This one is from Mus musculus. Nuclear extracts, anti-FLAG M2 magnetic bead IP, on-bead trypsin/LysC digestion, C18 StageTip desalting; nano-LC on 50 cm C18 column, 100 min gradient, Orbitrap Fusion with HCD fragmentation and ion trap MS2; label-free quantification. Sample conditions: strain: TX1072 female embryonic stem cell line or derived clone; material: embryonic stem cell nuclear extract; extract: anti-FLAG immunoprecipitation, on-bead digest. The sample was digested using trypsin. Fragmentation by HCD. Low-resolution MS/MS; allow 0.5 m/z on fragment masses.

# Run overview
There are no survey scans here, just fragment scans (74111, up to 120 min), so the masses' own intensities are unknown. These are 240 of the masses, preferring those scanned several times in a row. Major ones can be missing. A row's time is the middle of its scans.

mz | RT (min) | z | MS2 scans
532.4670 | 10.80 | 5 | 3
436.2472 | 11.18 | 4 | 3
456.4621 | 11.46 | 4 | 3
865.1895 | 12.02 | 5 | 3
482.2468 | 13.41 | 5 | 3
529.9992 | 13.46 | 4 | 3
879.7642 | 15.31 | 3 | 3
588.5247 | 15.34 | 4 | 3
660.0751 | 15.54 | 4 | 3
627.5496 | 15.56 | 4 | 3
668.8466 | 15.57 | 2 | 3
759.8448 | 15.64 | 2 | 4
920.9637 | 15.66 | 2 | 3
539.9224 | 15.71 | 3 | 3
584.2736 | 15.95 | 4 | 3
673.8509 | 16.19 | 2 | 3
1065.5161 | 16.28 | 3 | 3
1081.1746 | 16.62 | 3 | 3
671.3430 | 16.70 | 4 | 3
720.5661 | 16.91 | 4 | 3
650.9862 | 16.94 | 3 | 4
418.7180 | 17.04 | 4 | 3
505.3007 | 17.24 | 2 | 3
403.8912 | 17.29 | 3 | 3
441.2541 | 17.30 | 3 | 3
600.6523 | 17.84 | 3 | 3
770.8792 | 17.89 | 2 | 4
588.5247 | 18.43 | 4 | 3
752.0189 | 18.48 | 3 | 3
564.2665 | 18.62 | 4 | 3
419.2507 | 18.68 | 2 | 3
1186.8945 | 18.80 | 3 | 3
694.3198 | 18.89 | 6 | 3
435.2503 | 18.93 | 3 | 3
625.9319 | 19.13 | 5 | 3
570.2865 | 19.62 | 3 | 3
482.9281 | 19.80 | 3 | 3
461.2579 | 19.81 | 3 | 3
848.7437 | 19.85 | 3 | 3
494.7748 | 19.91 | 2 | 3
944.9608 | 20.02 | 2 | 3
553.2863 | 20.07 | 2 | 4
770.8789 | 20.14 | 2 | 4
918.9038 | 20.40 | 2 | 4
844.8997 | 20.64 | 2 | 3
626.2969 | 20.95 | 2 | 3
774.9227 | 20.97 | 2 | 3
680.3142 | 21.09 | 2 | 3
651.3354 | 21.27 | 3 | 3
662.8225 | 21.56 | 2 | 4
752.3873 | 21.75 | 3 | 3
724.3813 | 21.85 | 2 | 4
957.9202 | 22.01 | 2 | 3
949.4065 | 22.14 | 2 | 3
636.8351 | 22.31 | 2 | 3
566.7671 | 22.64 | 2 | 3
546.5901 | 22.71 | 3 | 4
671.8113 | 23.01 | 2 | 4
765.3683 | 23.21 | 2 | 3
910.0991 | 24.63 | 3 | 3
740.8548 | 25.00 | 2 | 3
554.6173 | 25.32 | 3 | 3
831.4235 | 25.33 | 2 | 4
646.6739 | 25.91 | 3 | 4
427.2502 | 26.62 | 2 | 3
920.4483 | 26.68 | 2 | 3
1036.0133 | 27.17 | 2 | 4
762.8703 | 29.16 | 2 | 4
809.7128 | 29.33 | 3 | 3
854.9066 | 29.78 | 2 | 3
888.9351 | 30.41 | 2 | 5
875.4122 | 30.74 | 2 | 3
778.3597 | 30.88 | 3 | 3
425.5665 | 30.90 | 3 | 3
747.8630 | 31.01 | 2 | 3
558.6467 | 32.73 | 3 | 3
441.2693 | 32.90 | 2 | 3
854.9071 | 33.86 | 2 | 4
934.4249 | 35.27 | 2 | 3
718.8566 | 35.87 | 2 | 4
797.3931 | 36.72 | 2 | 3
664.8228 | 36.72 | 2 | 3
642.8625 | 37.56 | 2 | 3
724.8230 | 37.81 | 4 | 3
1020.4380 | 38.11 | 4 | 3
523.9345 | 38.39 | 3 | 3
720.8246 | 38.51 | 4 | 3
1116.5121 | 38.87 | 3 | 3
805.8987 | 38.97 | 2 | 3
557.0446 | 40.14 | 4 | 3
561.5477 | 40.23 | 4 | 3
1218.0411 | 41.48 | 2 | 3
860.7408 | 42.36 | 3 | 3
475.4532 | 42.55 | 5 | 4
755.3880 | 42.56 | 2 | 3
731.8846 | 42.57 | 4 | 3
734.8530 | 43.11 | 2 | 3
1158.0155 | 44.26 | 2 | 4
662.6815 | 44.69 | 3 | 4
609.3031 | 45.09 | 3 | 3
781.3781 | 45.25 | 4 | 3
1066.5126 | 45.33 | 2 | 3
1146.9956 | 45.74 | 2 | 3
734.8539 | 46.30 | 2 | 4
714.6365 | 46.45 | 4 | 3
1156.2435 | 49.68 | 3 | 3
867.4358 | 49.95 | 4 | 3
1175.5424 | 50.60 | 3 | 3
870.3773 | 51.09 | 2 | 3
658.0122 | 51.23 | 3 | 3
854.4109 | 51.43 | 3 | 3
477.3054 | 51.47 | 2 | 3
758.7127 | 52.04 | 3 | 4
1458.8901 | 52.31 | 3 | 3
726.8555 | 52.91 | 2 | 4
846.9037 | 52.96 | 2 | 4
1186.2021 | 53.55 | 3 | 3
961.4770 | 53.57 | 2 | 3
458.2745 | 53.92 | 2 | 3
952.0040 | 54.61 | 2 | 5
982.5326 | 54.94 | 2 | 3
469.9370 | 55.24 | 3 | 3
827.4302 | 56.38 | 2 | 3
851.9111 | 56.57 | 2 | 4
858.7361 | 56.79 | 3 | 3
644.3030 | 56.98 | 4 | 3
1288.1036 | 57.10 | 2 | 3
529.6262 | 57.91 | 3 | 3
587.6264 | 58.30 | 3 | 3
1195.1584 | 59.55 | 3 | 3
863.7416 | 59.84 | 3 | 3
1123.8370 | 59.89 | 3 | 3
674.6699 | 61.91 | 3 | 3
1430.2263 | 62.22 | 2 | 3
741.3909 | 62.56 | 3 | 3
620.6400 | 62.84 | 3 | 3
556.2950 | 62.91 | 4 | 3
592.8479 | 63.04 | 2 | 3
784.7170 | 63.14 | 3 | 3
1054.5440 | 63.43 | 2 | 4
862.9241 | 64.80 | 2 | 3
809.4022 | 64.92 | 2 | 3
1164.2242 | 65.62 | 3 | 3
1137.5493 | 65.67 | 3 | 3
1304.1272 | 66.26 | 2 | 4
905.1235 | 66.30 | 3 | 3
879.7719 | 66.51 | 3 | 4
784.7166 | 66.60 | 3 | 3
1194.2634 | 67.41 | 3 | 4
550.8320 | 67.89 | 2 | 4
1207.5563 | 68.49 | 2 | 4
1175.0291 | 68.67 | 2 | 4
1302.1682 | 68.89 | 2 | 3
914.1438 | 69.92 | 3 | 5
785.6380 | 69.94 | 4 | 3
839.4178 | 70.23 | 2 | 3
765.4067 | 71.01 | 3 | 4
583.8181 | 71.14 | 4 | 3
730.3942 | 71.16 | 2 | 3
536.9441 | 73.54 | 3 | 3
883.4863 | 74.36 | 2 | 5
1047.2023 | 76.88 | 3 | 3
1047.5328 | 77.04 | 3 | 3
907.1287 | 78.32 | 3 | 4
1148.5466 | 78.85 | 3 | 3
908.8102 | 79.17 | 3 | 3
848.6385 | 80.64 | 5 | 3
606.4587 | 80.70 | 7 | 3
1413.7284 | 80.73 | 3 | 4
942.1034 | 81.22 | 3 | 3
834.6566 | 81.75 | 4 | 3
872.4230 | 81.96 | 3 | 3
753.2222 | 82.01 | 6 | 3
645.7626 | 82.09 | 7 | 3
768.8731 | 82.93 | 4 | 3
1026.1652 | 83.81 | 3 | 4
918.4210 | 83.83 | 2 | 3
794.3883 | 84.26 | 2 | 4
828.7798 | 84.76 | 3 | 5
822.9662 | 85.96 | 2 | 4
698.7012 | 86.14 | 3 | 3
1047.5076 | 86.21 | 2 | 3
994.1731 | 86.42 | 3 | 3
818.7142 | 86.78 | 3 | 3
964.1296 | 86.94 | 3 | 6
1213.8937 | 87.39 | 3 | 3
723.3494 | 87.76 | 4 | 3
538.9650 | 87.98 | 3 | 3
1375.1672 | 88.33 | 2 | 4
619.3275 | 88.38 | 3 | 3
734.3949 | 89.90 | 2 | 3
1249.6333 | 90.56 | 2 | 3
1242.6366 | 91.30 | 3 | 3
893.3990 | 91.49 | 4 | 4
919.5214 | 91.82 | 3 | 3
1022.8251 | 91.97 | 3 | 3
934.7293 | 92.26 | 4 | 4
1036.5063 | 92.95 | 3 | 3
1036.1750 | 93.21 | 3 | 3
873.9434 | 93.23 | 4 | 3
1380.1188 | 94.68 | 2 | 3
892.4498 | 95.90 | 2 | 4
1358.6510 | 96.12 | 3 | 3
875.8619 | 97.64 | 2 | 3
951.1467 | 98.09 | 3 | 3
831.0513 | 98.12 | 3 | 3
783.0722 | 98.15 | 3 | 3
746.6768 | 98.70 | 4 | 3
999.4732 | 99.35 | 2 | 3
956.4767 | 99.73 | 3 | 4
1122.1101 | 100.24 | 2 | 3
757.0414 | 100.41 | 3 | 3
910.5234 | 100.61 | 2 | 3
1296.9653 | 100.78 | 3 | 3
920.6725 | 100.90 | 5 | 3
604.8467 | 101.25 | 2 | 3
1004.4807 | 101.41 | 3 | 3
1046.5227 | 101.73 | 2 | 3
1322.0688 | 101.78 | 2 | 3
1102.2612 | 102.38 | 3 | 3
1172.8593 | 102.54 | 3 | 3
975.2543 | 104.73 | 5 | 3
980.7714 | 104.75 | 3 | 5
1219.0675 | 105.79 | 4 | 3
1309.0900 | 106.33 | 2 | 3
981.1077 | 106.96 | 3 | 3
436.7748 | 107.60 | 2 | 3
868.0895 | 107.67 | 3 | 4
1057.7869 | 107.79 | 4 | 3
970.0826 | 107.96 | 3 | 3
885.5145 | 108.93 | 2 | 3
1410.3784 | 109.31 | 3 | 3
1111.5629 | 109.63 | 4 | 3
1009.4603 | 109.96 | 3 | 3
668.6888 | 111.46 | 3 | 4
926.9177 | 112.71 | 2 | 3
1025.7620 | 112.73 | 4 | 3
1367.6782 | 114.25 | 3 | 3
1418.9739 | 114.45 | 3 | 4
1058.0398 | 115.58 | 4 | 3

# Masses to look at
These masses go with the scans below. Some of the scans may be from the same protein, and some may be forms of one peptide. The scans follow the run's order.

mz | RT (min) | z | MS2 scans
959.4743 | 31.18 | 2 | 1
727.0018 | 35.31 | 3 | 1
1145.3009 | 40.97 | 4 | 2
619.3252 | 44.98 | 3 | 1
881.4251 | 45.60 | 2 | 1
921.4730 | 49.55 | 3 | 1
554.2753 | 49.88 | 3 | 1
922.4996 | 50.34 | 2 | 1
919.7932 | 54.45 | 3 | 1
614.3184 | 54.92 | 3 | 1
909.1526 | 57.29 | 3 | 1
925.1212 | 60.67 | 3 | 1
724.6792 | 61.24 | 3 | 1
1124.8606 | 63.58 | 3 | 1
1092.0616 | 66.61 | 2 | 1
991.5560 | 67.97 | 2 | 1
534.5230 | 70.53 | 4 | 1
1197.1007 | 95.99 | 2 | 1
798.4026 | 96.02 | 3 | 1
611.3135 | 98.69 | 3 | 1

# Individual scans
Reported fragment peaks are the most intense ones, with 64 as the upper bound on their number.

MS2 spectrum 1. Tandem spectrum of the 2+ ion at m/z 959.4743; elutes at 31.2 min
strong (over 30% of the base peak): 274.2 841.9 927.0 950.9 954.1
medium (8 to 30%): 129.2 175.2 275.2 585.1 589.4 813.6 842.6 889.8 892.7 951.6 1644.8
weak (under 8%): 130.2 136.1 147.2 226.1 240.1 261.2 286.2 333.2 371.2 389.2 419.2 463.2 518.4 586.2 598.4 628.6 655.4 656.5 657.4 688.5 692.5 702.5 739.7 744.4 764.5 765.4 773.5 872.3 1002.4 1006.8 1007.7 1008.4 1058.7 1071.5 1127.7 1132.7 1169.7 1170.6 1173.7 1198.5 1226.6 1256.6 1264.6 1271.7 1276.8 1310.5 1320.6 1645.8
Marked peaks: 175.2 [y1] | 274.2 [y2] | 389.2 [y3] | 518.4 [y4] | 692.5 [y6] | 1320.6 [y12] | 286.2 [b2] | 598.4 [b5] | 655.4 [b6] | 813.6 [b8] | 1127.7 [b10] | 1226.6 [b11] | 1644.8 [b15] | 371.2 [y3-H2O] | 773.5 [y7-H2O] | 129.2 [a1] | 950.9 [p-H2O++] | 1645.8 [b15 13C]
Call: REALQGSAWQVSSEDVR
Match probability: 99%
Not ruled out: none in contention
Protein: Ribosomal biogenesis protein LAS1L (Las1l, A2BE28)

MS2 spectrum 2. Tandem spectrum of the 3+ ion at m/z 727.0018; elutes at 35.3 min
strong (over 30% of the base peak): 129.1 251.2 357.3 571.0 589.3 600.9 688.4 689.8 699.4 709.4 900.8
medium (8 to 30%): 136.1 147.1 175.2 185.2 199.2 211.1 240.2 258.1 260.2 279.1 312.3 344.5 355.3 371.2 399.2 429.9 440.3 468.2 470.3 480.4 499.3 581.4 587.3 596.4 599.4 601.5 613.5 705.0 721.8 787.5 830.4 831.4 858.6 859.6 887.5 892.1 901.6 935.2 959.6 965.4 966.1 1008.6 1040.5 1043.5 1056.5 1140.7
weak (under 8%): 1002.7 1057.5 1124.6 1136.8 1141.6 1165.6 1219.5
Marked peaks: 175.2 [y1] | 589.3 [y4] | 688.4 [y5] | 787.5 [y6] | 858.6 [y7] | 429.9 [y7++] | 959.6 [y8] | 480.4 [y8++] | 1056.5 [b10] | 1219.5 [b11] | 260.2 [b3-H2O] | 601.5 [b11-H2O++] | 147.1 [a2] | 136.1 [immonium Y] | 1057.5 [b10 13C]
Call: SSCSEFSKEAYTAVVYHNR picked at isotope +1
Match probability: 85%
Not ruled out: something unlisted - 15%
Protein: Dedicator of cytokinesis protein 7 (Dock7, Q8R1A4)

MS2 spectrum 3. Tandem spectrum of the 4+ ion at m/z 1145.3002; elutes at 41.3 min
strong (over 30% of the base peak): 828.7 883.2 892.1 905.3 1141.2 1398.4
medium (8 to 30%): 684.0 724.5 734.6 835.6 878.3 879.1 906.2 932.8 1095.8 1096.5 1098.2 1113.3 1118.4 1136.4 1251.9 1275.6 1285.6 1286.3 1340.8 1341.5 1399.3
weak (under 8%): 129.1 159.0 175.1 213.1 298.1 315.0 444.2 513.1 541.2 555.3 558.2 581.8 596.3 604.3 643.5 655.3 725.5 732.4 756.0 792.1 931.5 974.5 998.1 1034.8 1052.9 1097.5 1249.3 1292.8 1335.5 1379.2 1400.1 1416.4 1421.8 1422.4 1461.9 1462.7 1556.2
Marked peaks: 175.1 [y1] | 1341.5 [y11] | 1251.9 [y21++] | 1379.2 [y36+++] | 1421.8 [y37+++] | 444.2 [b4] | 905.3 [b8] | 581.8 [b11++] | 724.5 [b14++] | 298.1 [b3-H2O] | 555.3 [b5-H2O] | 1141.2 [p-H2O++++] | 159.0 [immonium W] | 906.2 [b8 13C]
Call: EEGKENAFSLGATLWINSEEFEDLDEIVARYVQPM[Oxidation]ASFAR
Match probability: 70%
Not ruled out: something unlisted - 30%
Protein: Transcription elongation factor SPT6 (Supt6h, Q62383), if the peptide is right

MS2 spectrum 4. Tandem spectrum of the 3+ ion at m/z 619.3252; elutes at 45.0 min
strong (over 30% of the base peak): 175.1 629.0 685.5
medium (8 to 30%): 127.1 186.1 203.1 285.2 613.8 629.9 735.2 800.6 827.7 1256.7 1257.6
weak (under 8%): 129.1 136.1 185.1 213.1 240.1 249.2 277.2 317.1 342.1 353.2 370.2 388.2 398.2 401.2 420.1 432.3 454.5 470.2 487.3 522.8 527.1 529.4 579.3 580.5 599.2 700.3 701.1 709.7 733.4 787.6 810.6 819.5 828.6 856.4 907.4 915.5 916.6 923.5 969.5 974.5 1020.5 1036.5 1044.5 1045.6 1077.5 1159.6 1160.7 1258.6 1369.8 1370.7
Marked peaks: 175.1 [y1] | 401.2 [y3] | 529.4 [y4] | 915.5 [y7] | 1044.5 [y8] | 522.8 [y8++] | 1159.6 [y9] | 580.5 [y9++] | 1256.7 [y10] | 629.0 [y10++] | 1369.8 [y11] | 685.5 [y11++] | 735.2 [y12++] | 827.7 [y14++] | 203.1 [b2] | 388.2 [b4] | 487.3 [b5] | 185.1 [b2-H2O] | 370.2 [b4-H2O] | 470.2 [b5-NH3] | 923.5 [b9-H2O] | 916.6 [y7 13C] | 1045.6 [y8 13C] | 1160.7 [y9 13C] | 1257.6 [y10 13C] | 1370.7 [y11 13C]
Call: AMGQVLPDEEQEKLLR
Match probability: 99%
Not ruled out: none in contention
Protein: Ribosomal biogenesis protein LAS1L (Las1l, A2BE28)

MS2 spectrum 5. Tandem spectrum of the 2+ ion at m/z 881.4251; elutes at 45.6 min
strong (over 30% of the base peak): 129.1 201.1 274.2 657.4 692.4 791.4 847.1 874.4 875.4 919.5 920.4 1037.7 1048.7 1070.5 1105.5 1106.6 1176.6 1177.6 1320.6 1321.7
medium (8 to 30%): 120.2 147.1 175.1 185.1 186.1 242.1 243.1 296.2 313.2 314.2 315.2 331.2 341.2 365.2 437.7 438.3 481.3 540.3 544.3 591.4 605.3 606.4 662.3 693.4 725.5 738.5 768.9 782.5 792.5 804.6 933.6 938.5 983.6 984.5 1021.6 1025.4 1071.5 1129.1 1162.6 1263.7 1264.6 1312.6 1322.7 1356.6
Compared with scan 1, this peptide measures about 156.10 Da lighter. Shared peaks include scan 1's y1, y2, y6 and y12. Moved by the same mass: scan 1's b8 to 657.4 (b7 here), b11 to 1070.5 (b10 here).
Marked peaks: 175.1 [y1] | 274.2 [y2] | 605.3 [y5] | 692.4 [y6] | 791.4 [y7] | 919.5 [y8] | 1105.5 [y9] | 1176.6 [y10] | 1263.7 [y11] | 1320.6 [y12] | 201.1 [b2] | 314.2 [b3] | 657.4 [b7] | 1070.5 [b10] | 296.2 [b3-H2O] | 481.3 [b5-H2O] | 1356.6 [b13-NH3] | 693.4 [y6 13C] | 792.5 [y7 13C] | 920.4 [y8 13C] | 1071.5 [b10 13C] | 1106.6 [y9 13C] | 1177.6 [y10 13C] | 1264.6 [y11 13C] | 1321.7 [y12 13C]
Call: EALQGSAWQVSSEDVR
Match probability: 99%
Not ruled out: none in contention
Protein: Ribosomal biogenesis protein LAS1L (Las1l, A2BE28)

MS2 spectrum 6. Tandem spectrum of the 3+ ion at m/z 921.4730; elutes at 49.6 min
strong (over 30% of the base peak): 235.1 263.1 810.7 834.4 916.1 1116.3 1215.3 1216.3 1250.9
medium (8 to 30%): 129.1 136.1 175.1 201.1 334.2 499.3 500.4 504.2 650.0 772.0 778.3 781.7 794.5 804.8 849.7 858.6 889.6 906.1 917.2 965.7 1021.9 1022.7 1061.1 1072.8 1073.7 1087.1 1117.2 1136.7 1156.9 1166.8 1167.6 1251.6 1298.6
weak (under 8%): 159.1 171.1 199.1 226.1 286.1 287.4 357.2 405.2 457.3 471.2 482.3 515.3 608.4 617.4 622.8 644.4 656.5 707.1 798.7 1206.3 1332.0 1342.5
Marked peaks: 175.1 [y1] | 405.2 [y3] | 504.2 [y4] | 617.4 [y5] | 794.5 [y13++] | 858.6 [y14++] | 916.1 [y15++] | 965.7 [y16++] | 1021.9 [y17++] | 1072.8 [y18++] | 1116.3 [y19++] | 1166.8 [y20++] | 778.3 [y20+++] | 1215.3 [y21++] | 810.7 [y21+++] | 1250.9 [y22++] | 834.4 [y22+++] | 1332.0 [y23++] | 263.1 [b2] | 334.2 [b3] | 286.1 [y2-H2O] | 1206.3 [y21-H2O++] | 235.1 [a2] | 136.1 [immonium Y]
Call: VYAPTSTLVDQHYANEEKVLVTER
Match probability: 99%
Not ruled out: none in contention
Protein: Desmoglein-2 (Dsg2, O55111)

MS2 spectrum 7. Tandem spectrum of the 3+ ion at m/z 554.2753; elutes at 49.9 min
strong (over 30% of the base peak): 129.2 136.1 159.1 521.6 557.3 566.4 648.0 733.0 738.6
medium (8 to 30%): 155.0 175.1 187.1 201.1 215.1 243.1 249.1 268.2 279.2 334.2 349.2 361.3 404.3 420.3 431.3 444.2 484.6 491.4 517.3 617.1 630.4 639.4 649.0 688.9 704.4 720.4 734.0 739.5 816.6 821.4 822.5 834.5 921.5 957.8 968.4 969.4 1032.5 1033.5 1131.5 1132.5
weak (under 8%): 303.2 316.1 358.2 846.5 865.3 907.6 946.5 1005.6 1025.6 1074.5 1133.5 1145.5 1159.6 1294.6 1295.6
Marked peaks: 175.1 [y1] | 349.2 [y3] | 420.3 [y4] | 557.3 [y5] | 279.2 [y5++] | 720.4 [y6] | 821.4 [y7] | 968.4 [y8] | 484.6 [y8++] | 1131.5 [y9] | 566.4 [y9++] | 1294.6 [y10] | 648.0 [y10++] | 704.4 [y11++] | 733.0 [y12++] | 521.6 [y13+++] | 136.1 [immonium Y] | 822.5 [y7 13C] | 969.4 [y8 13C] | 1132.5 [y9 13C]
Call: VPGLYYFTYHASSR
Match probability: 99%
Not ruled out: none in contention
Protein: Complement C1q subcomponent subunit B (C1qb, P14106)

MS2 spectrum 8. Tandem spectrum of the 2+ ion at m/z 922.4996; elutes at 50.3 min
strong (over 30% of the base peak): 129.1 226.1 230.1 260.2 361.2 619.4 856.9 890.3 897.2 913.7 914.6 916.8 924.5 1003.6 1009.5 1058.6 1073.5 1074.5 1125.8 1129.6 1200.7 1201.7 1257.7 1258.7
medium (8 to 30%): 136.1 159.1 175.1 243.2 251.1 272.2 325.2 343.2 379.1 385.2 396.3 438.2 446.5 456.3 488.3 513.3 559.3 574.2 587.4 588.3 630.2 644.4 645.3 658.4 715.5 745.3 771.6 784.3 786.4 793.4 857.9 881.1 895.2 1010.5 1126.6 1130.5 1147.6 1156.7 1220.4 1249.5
Marked peaks: 260.2 [y2] | 361.2 [y3] | 587.4 [y5] | 644.4 [y6] | 715.5 [y7] | 786.4 [y8] | 385.2 [b3] | 619.4 [b5] | 1058.6 [b9] | 1129.6 [b10] | 1200.7 [b11] | 1257.7 [b12] | 243.2 [y2-NH3] | 343.2 [y3-H2O] | 856.9 [b16++ or y16-H2O++] | 913.7 [p-H2O++] | 1130.5 [b10 13C] | 1201.7 [b11 13C] | 1258.7 [b12 13C]
Call: IRDSFPTLQAAGPETKL
Match probability: 99%
Not ruled out: none in contention
Protein: StAR-related lipid transfer protein 8 (Stard8, Q8K031)

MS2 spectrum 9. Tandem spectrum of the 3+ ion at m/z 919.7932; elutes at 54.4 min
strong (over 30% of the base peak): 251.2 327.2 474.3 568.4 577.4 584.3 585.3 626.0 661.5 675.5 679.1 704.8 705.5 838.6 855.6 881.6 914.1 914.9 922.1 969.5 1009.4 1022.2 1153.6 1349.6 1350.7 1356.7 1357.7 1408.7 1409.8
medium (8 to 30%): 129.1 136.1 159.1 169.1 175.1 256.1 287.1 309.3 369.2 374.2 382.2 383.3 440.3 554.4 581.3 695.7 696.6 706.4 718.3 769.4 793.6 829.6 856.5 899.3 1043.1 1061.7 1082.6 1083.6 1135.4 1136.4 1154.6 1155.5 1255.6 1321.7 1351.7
Marked peaks: 287.1 [y2] | 374.2 [y3] | 584.3 [y5] | 855.6 [y8] | 969.5 [y9] | 1082.6 [y10] | 1408.7 [y14] | 704.8 [y14++] | 769.4 [y22+++] | 251.2 [b2] | 382.2 [b3] | 581.3 [b5] | 718.3 [b6] | 881.6 [b7] | 1009.4 [b8] | 626.0 [b11++] | 1349.6 [b12] | 675.5 [b12++] | 838.6 [b16++] | 829.6 [b16-H2O++] | 1022.2 [b20-H2O++] | 1321.7 [a12] | 577.4 [b10++ or y11++] | 1153.6 [b10 or y11] | 914.1 [p-H2O+++] | 136.1 [immonium Y] | 585.3 [y5 13C] | 856.5 [y8 13C] | 1083.6 [y10 13C] | 1350.7 [b12 13C] | 1409.8 [y14 13C]
Call: LHMAQHYQSGPVPGTAINGTLPLSHM
Match probability: 99%
Not ruled out: none in contention
Protein: SRY (sex determining region Y)-box 2 (Sox2, Q60I23)

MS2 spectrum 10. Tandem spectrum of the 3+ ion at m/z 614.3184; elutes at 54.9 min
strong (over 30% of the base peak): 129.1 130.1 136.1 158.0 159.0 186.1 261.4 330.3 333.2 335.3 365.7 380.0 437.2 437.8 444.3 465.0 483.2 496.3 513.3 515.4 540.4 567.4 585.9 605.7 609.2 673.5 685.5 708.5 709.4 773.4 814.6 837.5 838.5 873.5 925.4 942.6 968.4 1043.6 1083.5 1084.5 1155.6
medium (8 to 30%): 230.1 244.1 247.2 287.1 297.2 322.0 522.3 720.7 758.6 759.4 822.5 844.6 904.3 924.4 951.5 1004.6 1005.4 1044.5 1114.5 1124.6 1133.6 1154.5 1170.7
Marked peaks: 333.2 [y2] | 496.3 [y3] | 609.2 [y4] | 708.5 [y5] | 837.5 [y6] | 968.4 [y7] | 1083.5 [y8] | 1154.5 [y9] | 540.4 [b5] | 758.6 [b7] | 380.0 [b7++] | 873.5 [b8] | 437.2 [b8++] | 1004.6 [b9] | 1133.6 [b10] | 567.4 [b10++] | 673.5 [b12++] | 951.5 [y7-NH3] | 522.3 [b5-H2O] | 129.1 [a1 or y1-H2O] | 136.1 [immonium Y] | 159.0 [immonium W] | 709.4 [y5 13C] | 1005.4 [b9 13C] | 1084.5 [y8 13C]
Call: RKGPTFADMEVLYWK
Match probability: 99%
Not ruled out: none in contention
Protein: Condensin-2 complex subunit H2 (Ncaph2, Q8BSP2)

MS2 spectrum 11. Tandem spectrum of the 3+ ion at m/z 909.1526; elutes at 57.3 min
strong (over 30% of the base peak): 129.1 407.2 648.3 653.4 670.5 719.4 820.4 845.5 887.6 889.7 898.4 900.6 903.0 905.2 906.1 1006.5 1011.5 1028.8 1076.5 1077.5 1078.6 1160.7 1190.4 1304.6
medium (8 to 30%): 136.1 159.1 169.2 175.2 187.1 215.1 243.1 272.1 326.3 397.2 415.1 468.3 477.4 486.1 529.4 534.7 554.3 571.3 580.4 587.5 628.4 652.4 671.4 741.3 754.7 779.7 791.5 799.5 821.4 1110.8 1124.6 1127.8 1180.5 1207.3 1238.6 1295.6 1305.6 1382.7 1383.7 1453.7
Marked peaks: 468.3 [y4] | 799.5 [y7] | 898.4 [y8] | 1011.5 [y9] | 1124.6 [y10] | 1238.6 [y11] | 1295.6 [y12] | 648.3 [y12++] | 1382.7 [y13] | 1453.7 [y14] | 1028.8 [y20++] | 1127.8 [y22++] | 571.3 [b5] | 670.5 [b6] | 1076.5 [b10] | 587.5 [b11++] | 129.1 [y1-H2O] | 326.3 [b3-H2O] | 554.3 [b5-NH3] | 652.4 [b6-H2O] | 653.4 [b6-NH3] | 903.0 [p-H2O+++] | 136.1 [immonium Y] | 671.4 [b6 13C] | 1383.7 [y13 13C]
Call: QSQKVVPPPDPVASGNIIVTETSYAK
Match probability: 99%
Not ruled out: none in contention
Protein: Desmoglein-2 (Dsg2, O55111)

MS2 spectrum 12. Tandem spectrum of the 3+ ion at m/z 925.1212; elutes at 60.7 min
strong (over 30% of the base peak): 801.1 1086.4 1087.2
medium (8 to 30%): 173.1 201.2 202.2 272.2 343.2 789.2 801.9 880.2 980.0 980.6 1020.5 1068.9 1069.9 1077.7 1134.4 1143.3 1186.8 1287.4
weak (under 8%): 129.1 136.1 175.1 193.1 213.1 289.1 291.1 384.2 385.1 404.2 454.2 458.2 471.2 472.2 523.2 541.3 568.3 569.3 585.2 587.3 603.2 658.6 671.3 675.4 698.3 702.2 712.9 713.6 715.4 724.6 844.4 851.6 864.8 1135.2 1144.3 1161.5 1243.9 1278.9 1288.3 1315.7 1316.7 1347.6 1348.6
Marked peaks: 291.1 [y3] | 404.2 [y4] | 1315.7 [y12] | 658.6 [y12++] | 702.2 [y13++] | 801.1 [y15++] | 851.6 [y16++] | 880.2 [y17++] | 980.0 [y19++] | 1086.4 [y21++] | 1143.3 [y22++] | 1186.8 [y23++] | 1243.9 [y24++] | 1287.4 [y25++] | 201.2 [b2] | 603.2 [b6] | 129.1 [y1-H2O] | 384.2 [b4-H2O] | 385.1 [b4-NH3] | 471.2 [b5-H2O] | 585.2 [b6-H2O] | 173.1 [a2] | 1134.4 [y22-H2O++ or y22-NH3++] | 1316.7 [y12 13C]
Call: SLSNSNPDISGTPTSPDDEVRSIIGSK
Match probability: 99%
Not ruled out: none in contention
Protein: Dedicator of cytokinesis protein 7 (Dock7, Q8R1A4)

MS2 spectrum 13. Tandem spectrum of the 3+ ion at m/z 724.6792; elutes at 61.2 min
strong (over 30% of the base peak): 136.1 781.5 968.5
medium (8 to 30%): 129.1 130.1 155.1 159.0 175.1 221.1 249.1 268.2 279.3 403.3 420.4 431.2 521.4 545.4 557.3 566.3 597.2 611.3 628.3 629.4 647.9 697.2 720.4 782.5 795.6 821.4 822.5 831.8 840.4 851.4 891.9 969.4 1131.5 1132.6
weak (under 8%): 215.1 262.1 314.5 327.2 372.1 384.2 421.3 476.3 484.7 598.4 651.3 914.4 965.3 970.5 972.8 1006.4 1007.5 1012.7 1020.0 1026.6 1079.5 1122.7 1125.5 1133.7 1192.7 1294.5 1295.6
Compared with scan 7, this peptide measures about 511.21 Da heavier. Recurring here: scan 7's y6, y7, y8, y8++, y9, y9++, y10 and y10++.
Marked peaks: 175.1 [y1] | 262.1 [y2] | 420.4 [y4] | 557.3 [y5] | 279.3 [y5++] | 720.4 [y6] | 821.4 [y7] | 968.5 [y8] | 484.7 [y8++] | 1131.5 [y9] | 566.3 [y9++] | 1294.5 [y10] | 647.9 [y10++] | 781.5 [y13++] | 597.2 [y15+++] | 249.1 [b2] | 384.2 [b3] | 611.3 [b5] | 403.3 [y4-NH3] | 221.1 [a2] | 521.4 [b9++ or y13+++] | 136.1 [immonium Y] | 822.5 [y7 13C] | 969.4 [y8 13C] | 1132.6 [y9 13C] | 1295.6 [y10 13C]
Call: FTC[Dioxidation]KVPGLYYFTYHASSR
Match probability: 90%
Not ruled out: none in contention
Protein: Complement C1q subcomponent subunit B (C1qb, P14106)

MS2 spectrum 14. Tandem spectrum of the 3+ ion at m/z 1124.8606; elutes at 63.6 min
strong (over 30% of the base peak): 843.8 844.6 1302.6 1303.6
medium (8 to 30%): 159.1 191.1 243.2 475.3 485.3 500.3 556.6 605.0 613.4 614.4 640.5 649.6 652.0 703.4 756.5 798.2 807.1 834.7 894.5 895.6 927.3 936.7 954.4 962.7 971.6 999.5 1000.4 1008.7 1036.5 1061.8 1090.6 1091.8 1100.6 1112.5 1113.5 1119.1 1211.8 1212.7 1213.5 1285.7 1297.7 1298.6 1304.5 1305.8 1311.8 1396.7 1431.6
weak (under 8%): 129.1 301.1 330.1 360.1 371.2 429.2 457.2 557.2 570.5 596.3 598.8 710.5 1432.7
Marked peaks: 191.1 [y2] | 703.4 [y6] | 1090.6 [y9] | 1302.6 [y11] | 652.0 [y11++] | 1431.6 [y12] | 371.2 [b3] | 485.3 [b4] | 243.2 [b4++] | 613.4 [b5] | 710.5 [b6] | 894.5 [b8] | 1008.7 [b9] | 570.5 [b10++] | 1297.7 [b12] | 649.6 [b12++] | 1396.7 [b13] | 756.5 [b14++] | 807.1 [b15++] | 971.6 [b18++] | 1061.8 [b28+++] | 596.3 [b5-NH3] | 962.7 [b18-H2O++] | 457.2 [a4] | 1119.1 [p-H2O+++] | 159.1 [immonium W] | 1298.6 [b12 13C] | 1303.6 [y11 13C] | 1432.7 [y12 13C]
Call: LAWNKPIANMSAVDTEEAEPDEEERENITA
Match probability: 99%
Not ruled out: none in contention
Protein: a variant or close relative of RNA-binding protein 26 (Rbm26, Q6NZN0)

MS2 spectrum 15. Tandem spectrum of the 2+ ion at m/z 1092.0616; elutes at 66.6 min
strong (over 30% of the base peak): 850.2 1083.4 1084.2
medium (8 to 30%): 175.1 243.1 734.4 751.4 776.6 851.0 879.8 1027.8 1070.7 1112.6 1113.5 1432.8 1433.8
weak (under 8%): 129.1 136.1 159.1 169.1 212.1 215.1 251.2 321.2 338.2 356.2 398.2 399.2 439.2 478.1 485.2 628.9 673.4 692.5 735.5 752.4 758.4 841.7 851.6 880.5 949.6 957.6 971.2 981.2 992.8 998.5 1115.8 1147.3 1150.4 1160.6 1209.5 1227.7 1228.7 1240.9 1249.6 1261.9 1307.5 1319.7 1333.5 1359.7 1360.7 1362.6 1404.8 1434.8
Marked peaks: 175.1 [y1] | 439.2 [y3] | 751.4 [y6] | 1112.6 [y9] | 1227.7 [y10] | 692.5 [y11++] | 776.6 [y13++] | 850.2 [y14++] | 1027.8 [y17++] | 243.1 [b2] | 356.2 [b3] | 485.2 [b4] | 1432.8 [b12] | 321.2 [y2-NH3] | 734.4 [y6-NH3] | 1209.5 [y10-H2O] | 215.1 [a2] | 1404.8 [a12] | 1083.4 [p-H2O++] | 136.1 [immonium Y] | 735.5 [y6-NH3 13C] | 752.4 [y6 13C] | 1113.5 [y9 13C] | 1433.8 [b12 13C]
Call: EILEFPARDVYVPNTTYR
Match probability: 99%
Not ruled out: none in contention
Protein: Dedicator of cytokinesis protein 7 (Dock7, Q8R1A4)

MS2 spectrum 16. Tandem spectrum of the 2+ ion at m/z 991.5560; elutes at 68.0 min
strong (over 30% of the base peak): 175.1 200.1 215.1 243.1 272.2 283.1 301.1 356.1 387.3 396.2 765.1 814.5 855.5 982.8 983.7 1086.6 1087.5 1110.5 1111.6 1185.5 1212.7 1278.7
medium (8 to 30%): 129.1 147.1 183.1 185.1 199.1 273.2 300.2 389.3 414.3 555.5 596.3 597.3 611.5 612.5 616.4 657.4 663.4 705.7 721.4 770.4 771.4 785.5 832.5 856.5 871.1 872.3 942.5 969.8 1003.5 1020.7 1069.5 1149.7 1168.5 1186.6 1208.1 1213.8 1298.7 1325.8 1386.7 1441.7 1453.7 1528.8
Marked peaks: 175.1 [y1] | 387.3 [y3] | 832.5 [y8] | 1212.7 [y12] | 1325.8 [y13] | 663.4 [y13++] | 414.3 [b4] | 657.4 [b6] | 770.4 [b7] | 611.5 [b12++] | 396.2 [b4-H2O] | 982.8 [p-H2O++] | 1213.8 [y12 13C]
Call: SRLGNELPLAVASTADLVR
Match probability: 90%
Not ruled out: none in contention
Protein: Ribosomal biogenesis protein LAS1L (Las1l, A2BE28)

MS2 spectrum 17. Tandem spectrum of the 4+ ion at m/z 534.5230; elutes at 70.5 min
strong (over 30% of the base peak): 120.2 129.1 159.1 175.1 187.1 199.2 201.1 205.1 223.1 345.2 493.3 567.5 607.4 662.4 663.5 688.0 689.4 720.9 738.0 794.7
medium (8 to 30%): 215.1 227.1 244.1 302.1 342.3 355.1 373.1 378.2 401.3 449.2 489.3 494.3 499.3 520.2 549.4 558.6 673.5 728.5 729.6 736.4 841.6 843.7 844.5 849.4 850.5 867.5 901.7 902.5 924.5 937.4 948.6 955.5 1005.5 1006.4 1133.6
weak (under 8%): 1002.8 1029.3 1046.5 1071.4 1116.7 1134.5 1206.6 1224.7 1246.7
Marked peaks: 378.2 [y3] | 493.3 [y4] | 689.4 [y6] | 345.2 [y6++] | 1005.5 [y9] | 1133.6 [y10] | 567.5 [y10++] | 1246.7 [y11] | 673.5 [y12++] | 738.0 [y13++] | 794.7 [y14++] | 901.7 [y16++] | 663.5 [y18+++] | 205.1 [b2] | 449.2 [b4] | 1002.8 [b9] | 129.1 [y1-H2O] | 1116.7 [y10-NH3] | 187.1 [b2-H2O] | 120.2 [immonium F] | 494.3 [y4 13C] | 1006.4 [y9 13C] | 1134.5 [y10 13C]
Call: FGEDVLEVIKDSNPVDKCK
Match probability: 99%
Not ruled out: none in contention
Protein: Dedicator of cytokinesis protein 7 (Dock7, Q8R1A4)

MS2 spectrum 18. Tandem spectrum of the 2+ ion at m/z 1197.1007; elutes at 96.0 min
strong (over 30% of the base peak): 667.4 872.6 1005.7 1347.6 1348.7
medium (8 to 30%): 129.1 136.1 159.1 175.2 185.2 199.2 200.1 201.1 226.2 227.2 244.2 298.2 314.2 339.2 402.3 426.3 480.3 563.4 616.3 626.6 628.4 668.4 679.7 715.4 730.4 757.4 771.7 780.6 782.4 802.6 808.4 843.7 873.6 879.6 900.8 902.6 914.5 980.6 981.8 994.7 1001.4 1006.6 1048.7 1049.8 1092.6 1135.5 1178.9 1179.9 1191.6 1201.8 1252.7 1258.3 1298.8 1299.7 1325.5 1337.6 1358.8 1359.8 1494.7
Marked peaks: 175.2 [y1] | 402.3 [y3] | 616.3 [y5] | 730.4 [y6] | 1135.5 [y10] | 1347.6 [y12] | 1494.7 [y13] | 227.2 [b2] | 298.2 [b3] | 426.3 [b4] | 480.3 [b5-NH3] | 199.2 [a2] | 1048.7 [y9 or y19++] | 1348.7 [y12 13C]
Call: LIAQACVSIFPDSGNFNVDNIR
Match probability: 99%
Not ruled out: none in contention
Protein: T-complex protein 1 subunit theta (Cct8, P42932)

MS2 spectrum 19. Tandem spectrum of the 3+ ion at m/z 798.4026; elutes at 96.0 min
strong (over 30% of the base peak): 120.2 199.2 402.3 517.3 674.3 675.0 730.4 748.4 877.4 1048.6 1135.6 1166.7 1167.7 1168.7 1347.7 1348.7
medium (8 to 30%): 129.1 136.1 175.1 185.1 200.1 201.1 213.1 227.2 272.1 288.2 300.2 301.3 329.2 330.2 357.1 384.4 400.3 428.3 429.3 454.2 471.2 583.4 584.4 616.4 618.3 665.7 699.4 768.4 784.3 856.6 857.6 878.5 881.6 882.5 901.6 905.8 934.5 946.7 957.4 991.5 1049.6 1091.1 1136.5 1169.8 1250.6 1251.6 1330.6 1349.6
Same neutral mass as scan 18, at another charge and at about the same time. Shared peaks include that scan's b2, y1, y3, y5, y6, y10 and y12.
Marked peaks: 175.1 [y1] | 288.2 [y2] | 402.3 [y3] | 517.3 [y4] | 616.4 [y5] | 730.4 [y6] | 877.4 [y7] | 991.5 [y8] | 1048.6 [y9] | 1135.6 [y10] | 1250.6 [y11] | 1347.7 [y12] | 674.3 [y12++] | 227.2 [b2] | 699.4 [b7] | 1330.6 [y12-NH3] | 583.4 [b6-NH3] | 768.4 [b8-H2O] | 881.6 [b9-H2O] | 199.2 [a2] | 120.2 [immonium F] | 878.5 [y7 13C] | 1049.6 [y9 13C] | 1136.5 [y10 13C] | 1251.6 [y11 13C] | 1348.7 [y12 13C]
Call: LIAQACVSIFPDSGNFNVDNIR
Match probability: 99%
Not ruled out: none in contention
Protein: T-complex protein 1 subunit theta (Cct8, P42932)

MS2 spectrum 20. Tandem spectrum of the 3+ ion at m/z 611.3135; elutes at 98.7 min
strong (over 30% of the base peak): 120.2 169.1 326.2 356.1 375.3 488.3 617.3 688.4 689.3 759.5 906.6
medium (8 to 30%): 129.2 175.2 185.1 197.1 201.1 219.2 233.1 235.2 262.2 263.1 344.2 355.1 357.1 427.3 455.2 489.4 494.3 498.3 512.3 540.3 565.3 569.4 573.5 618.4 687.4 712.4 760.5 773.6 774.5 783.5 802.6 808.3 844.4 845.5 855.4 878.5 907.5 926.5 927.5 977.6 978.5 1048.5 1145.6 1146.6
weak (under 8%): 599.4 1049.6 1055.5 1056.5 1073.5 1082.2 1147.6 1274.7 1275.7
Marked peaks: 175.2 [y1] | 262.2 [y2] | 375.3 [y3] | 488.3 [y4] | 617.3 [y5] | 688.4 [y6] | 759.5 [y7] | 906.6 [y8] | 977.6 [y9] | 1048.5 [y10] | 1145.6 [y11] | 573.5 [y11++] | 1274.7 [y12] | 855.4 [b8] | 926.5 [b9] | 1073.5 [b10] | 540.3 [b5-H2O] | 1055.5 [b10-H2O] | 233.1 [a2] | 344.2 [b3-H2O or b6++] | 687.4 [b6 or y13++] | 120.2 [immonium F] | 618.4 [y5 13C] | 689.3 [y6 13C] | 760.5 [y7 13C] | 907.5 [y8 13C] | 927.5 [b9 13C] | 1049.6 [y10 13C] | 1146.6 [y11 13C] | 1275.7 [y12 13C]
Call: EMTPVEPAAFAAELISR
Match probability: 99%
Not ruled out: none in contention
Protein: Axin-2 (Axin2, O88566)

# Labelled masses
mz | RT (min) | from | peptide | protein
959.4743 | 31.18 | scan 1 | REALQGSAWQVSSEDVR | Las1l
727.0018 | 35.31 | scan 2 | SSCSEFSKEAYTAVVYHNR picked at isotope +1 | Dock7
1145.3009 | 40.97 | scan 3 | EEGKENAFSLGATLWINSEEFEDLDEIVARYVQPM[Oxidation]ASFAR (uncertain) | Supt6h, if the peptide is right
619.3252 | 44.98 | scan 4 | AMGQVLPDEEQEKLLR | Las1l
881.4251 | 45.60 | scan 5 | EALQGSAWQVSSEDVR | Las1l
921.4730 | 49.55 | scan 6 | VYAPTSTLVDQHYANEEKVLVTER | Dsg2
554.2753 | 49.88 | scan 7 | VPGLYYFTYHASSR | C1qb
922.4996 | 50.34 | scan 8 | IRDSFPTLQAAGPETKL | Stard8
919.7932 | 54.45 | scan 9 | LHMAQHYQSGPVPGTAINGTLPLSHM | Sox2
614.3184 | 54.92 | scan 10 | RKGPTFADMEVLYWK | Ncaph2
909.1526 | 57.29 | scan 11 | QSQKVVPPPDPVASGNIIVTETSYAK | Dsg2
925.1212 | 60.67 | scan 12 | SLSNSNPDISGTPTSPDDEVRSIIGSK | Dock7
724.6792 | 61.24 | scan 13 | FTC[Dioxidation]KVPGLYYFTYHASSR | C1qb
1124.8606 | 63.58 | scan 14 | LAWNKPIANMSAVDTEEAEPDEEERENITA | a variant or close relative of Rbm26
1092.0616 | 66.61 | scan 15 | EILEFPARDVYVPNTTYR | Dock7
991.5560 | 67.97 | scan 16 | SRLGNELPLAVASTADLVR | Las1l
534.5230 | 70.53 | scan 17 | FGEDVLEVIKDSNPVDKCK | Dock7
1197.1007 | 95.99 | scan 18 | LIAQACVSIFPDSGNFNVDNIR | Cct8
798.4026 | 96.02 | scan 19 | LIAQACVSIFPDSGNFNVDNIR | Cct8
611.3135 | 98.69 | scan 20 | EMTPVEPAAFAAELISR | Axin2

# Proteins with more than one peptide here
- Scans 1, 4, 5 and 16: 4 peptides of Ribosomal biogenesis protein LAS1L (Las1l, A2BE28). These scans cover residues 63-81, 471-486 and 671-687 of its 776 residues.
- Scans 2, 12, 15 and 17: 4 peptides of Dedicator of cytokinesis protein 7 (Dock7, Q8R1A4). These scans cover residues 544-561, 606-624, 896-922 and 1875-1893 of its 2130 residues.
- Scans 6 and 11: 2 peptides of Desmoglein-2 (Dsg2, O55111). These scans cover residues 920-945 and 970-993 of its 1122 residues.
- Scans 7 and 13: 2 peptides of Complement C1q subcomponent subunit B (C1qb, P14106). These scans cover residues 158-175 of its 253 residues.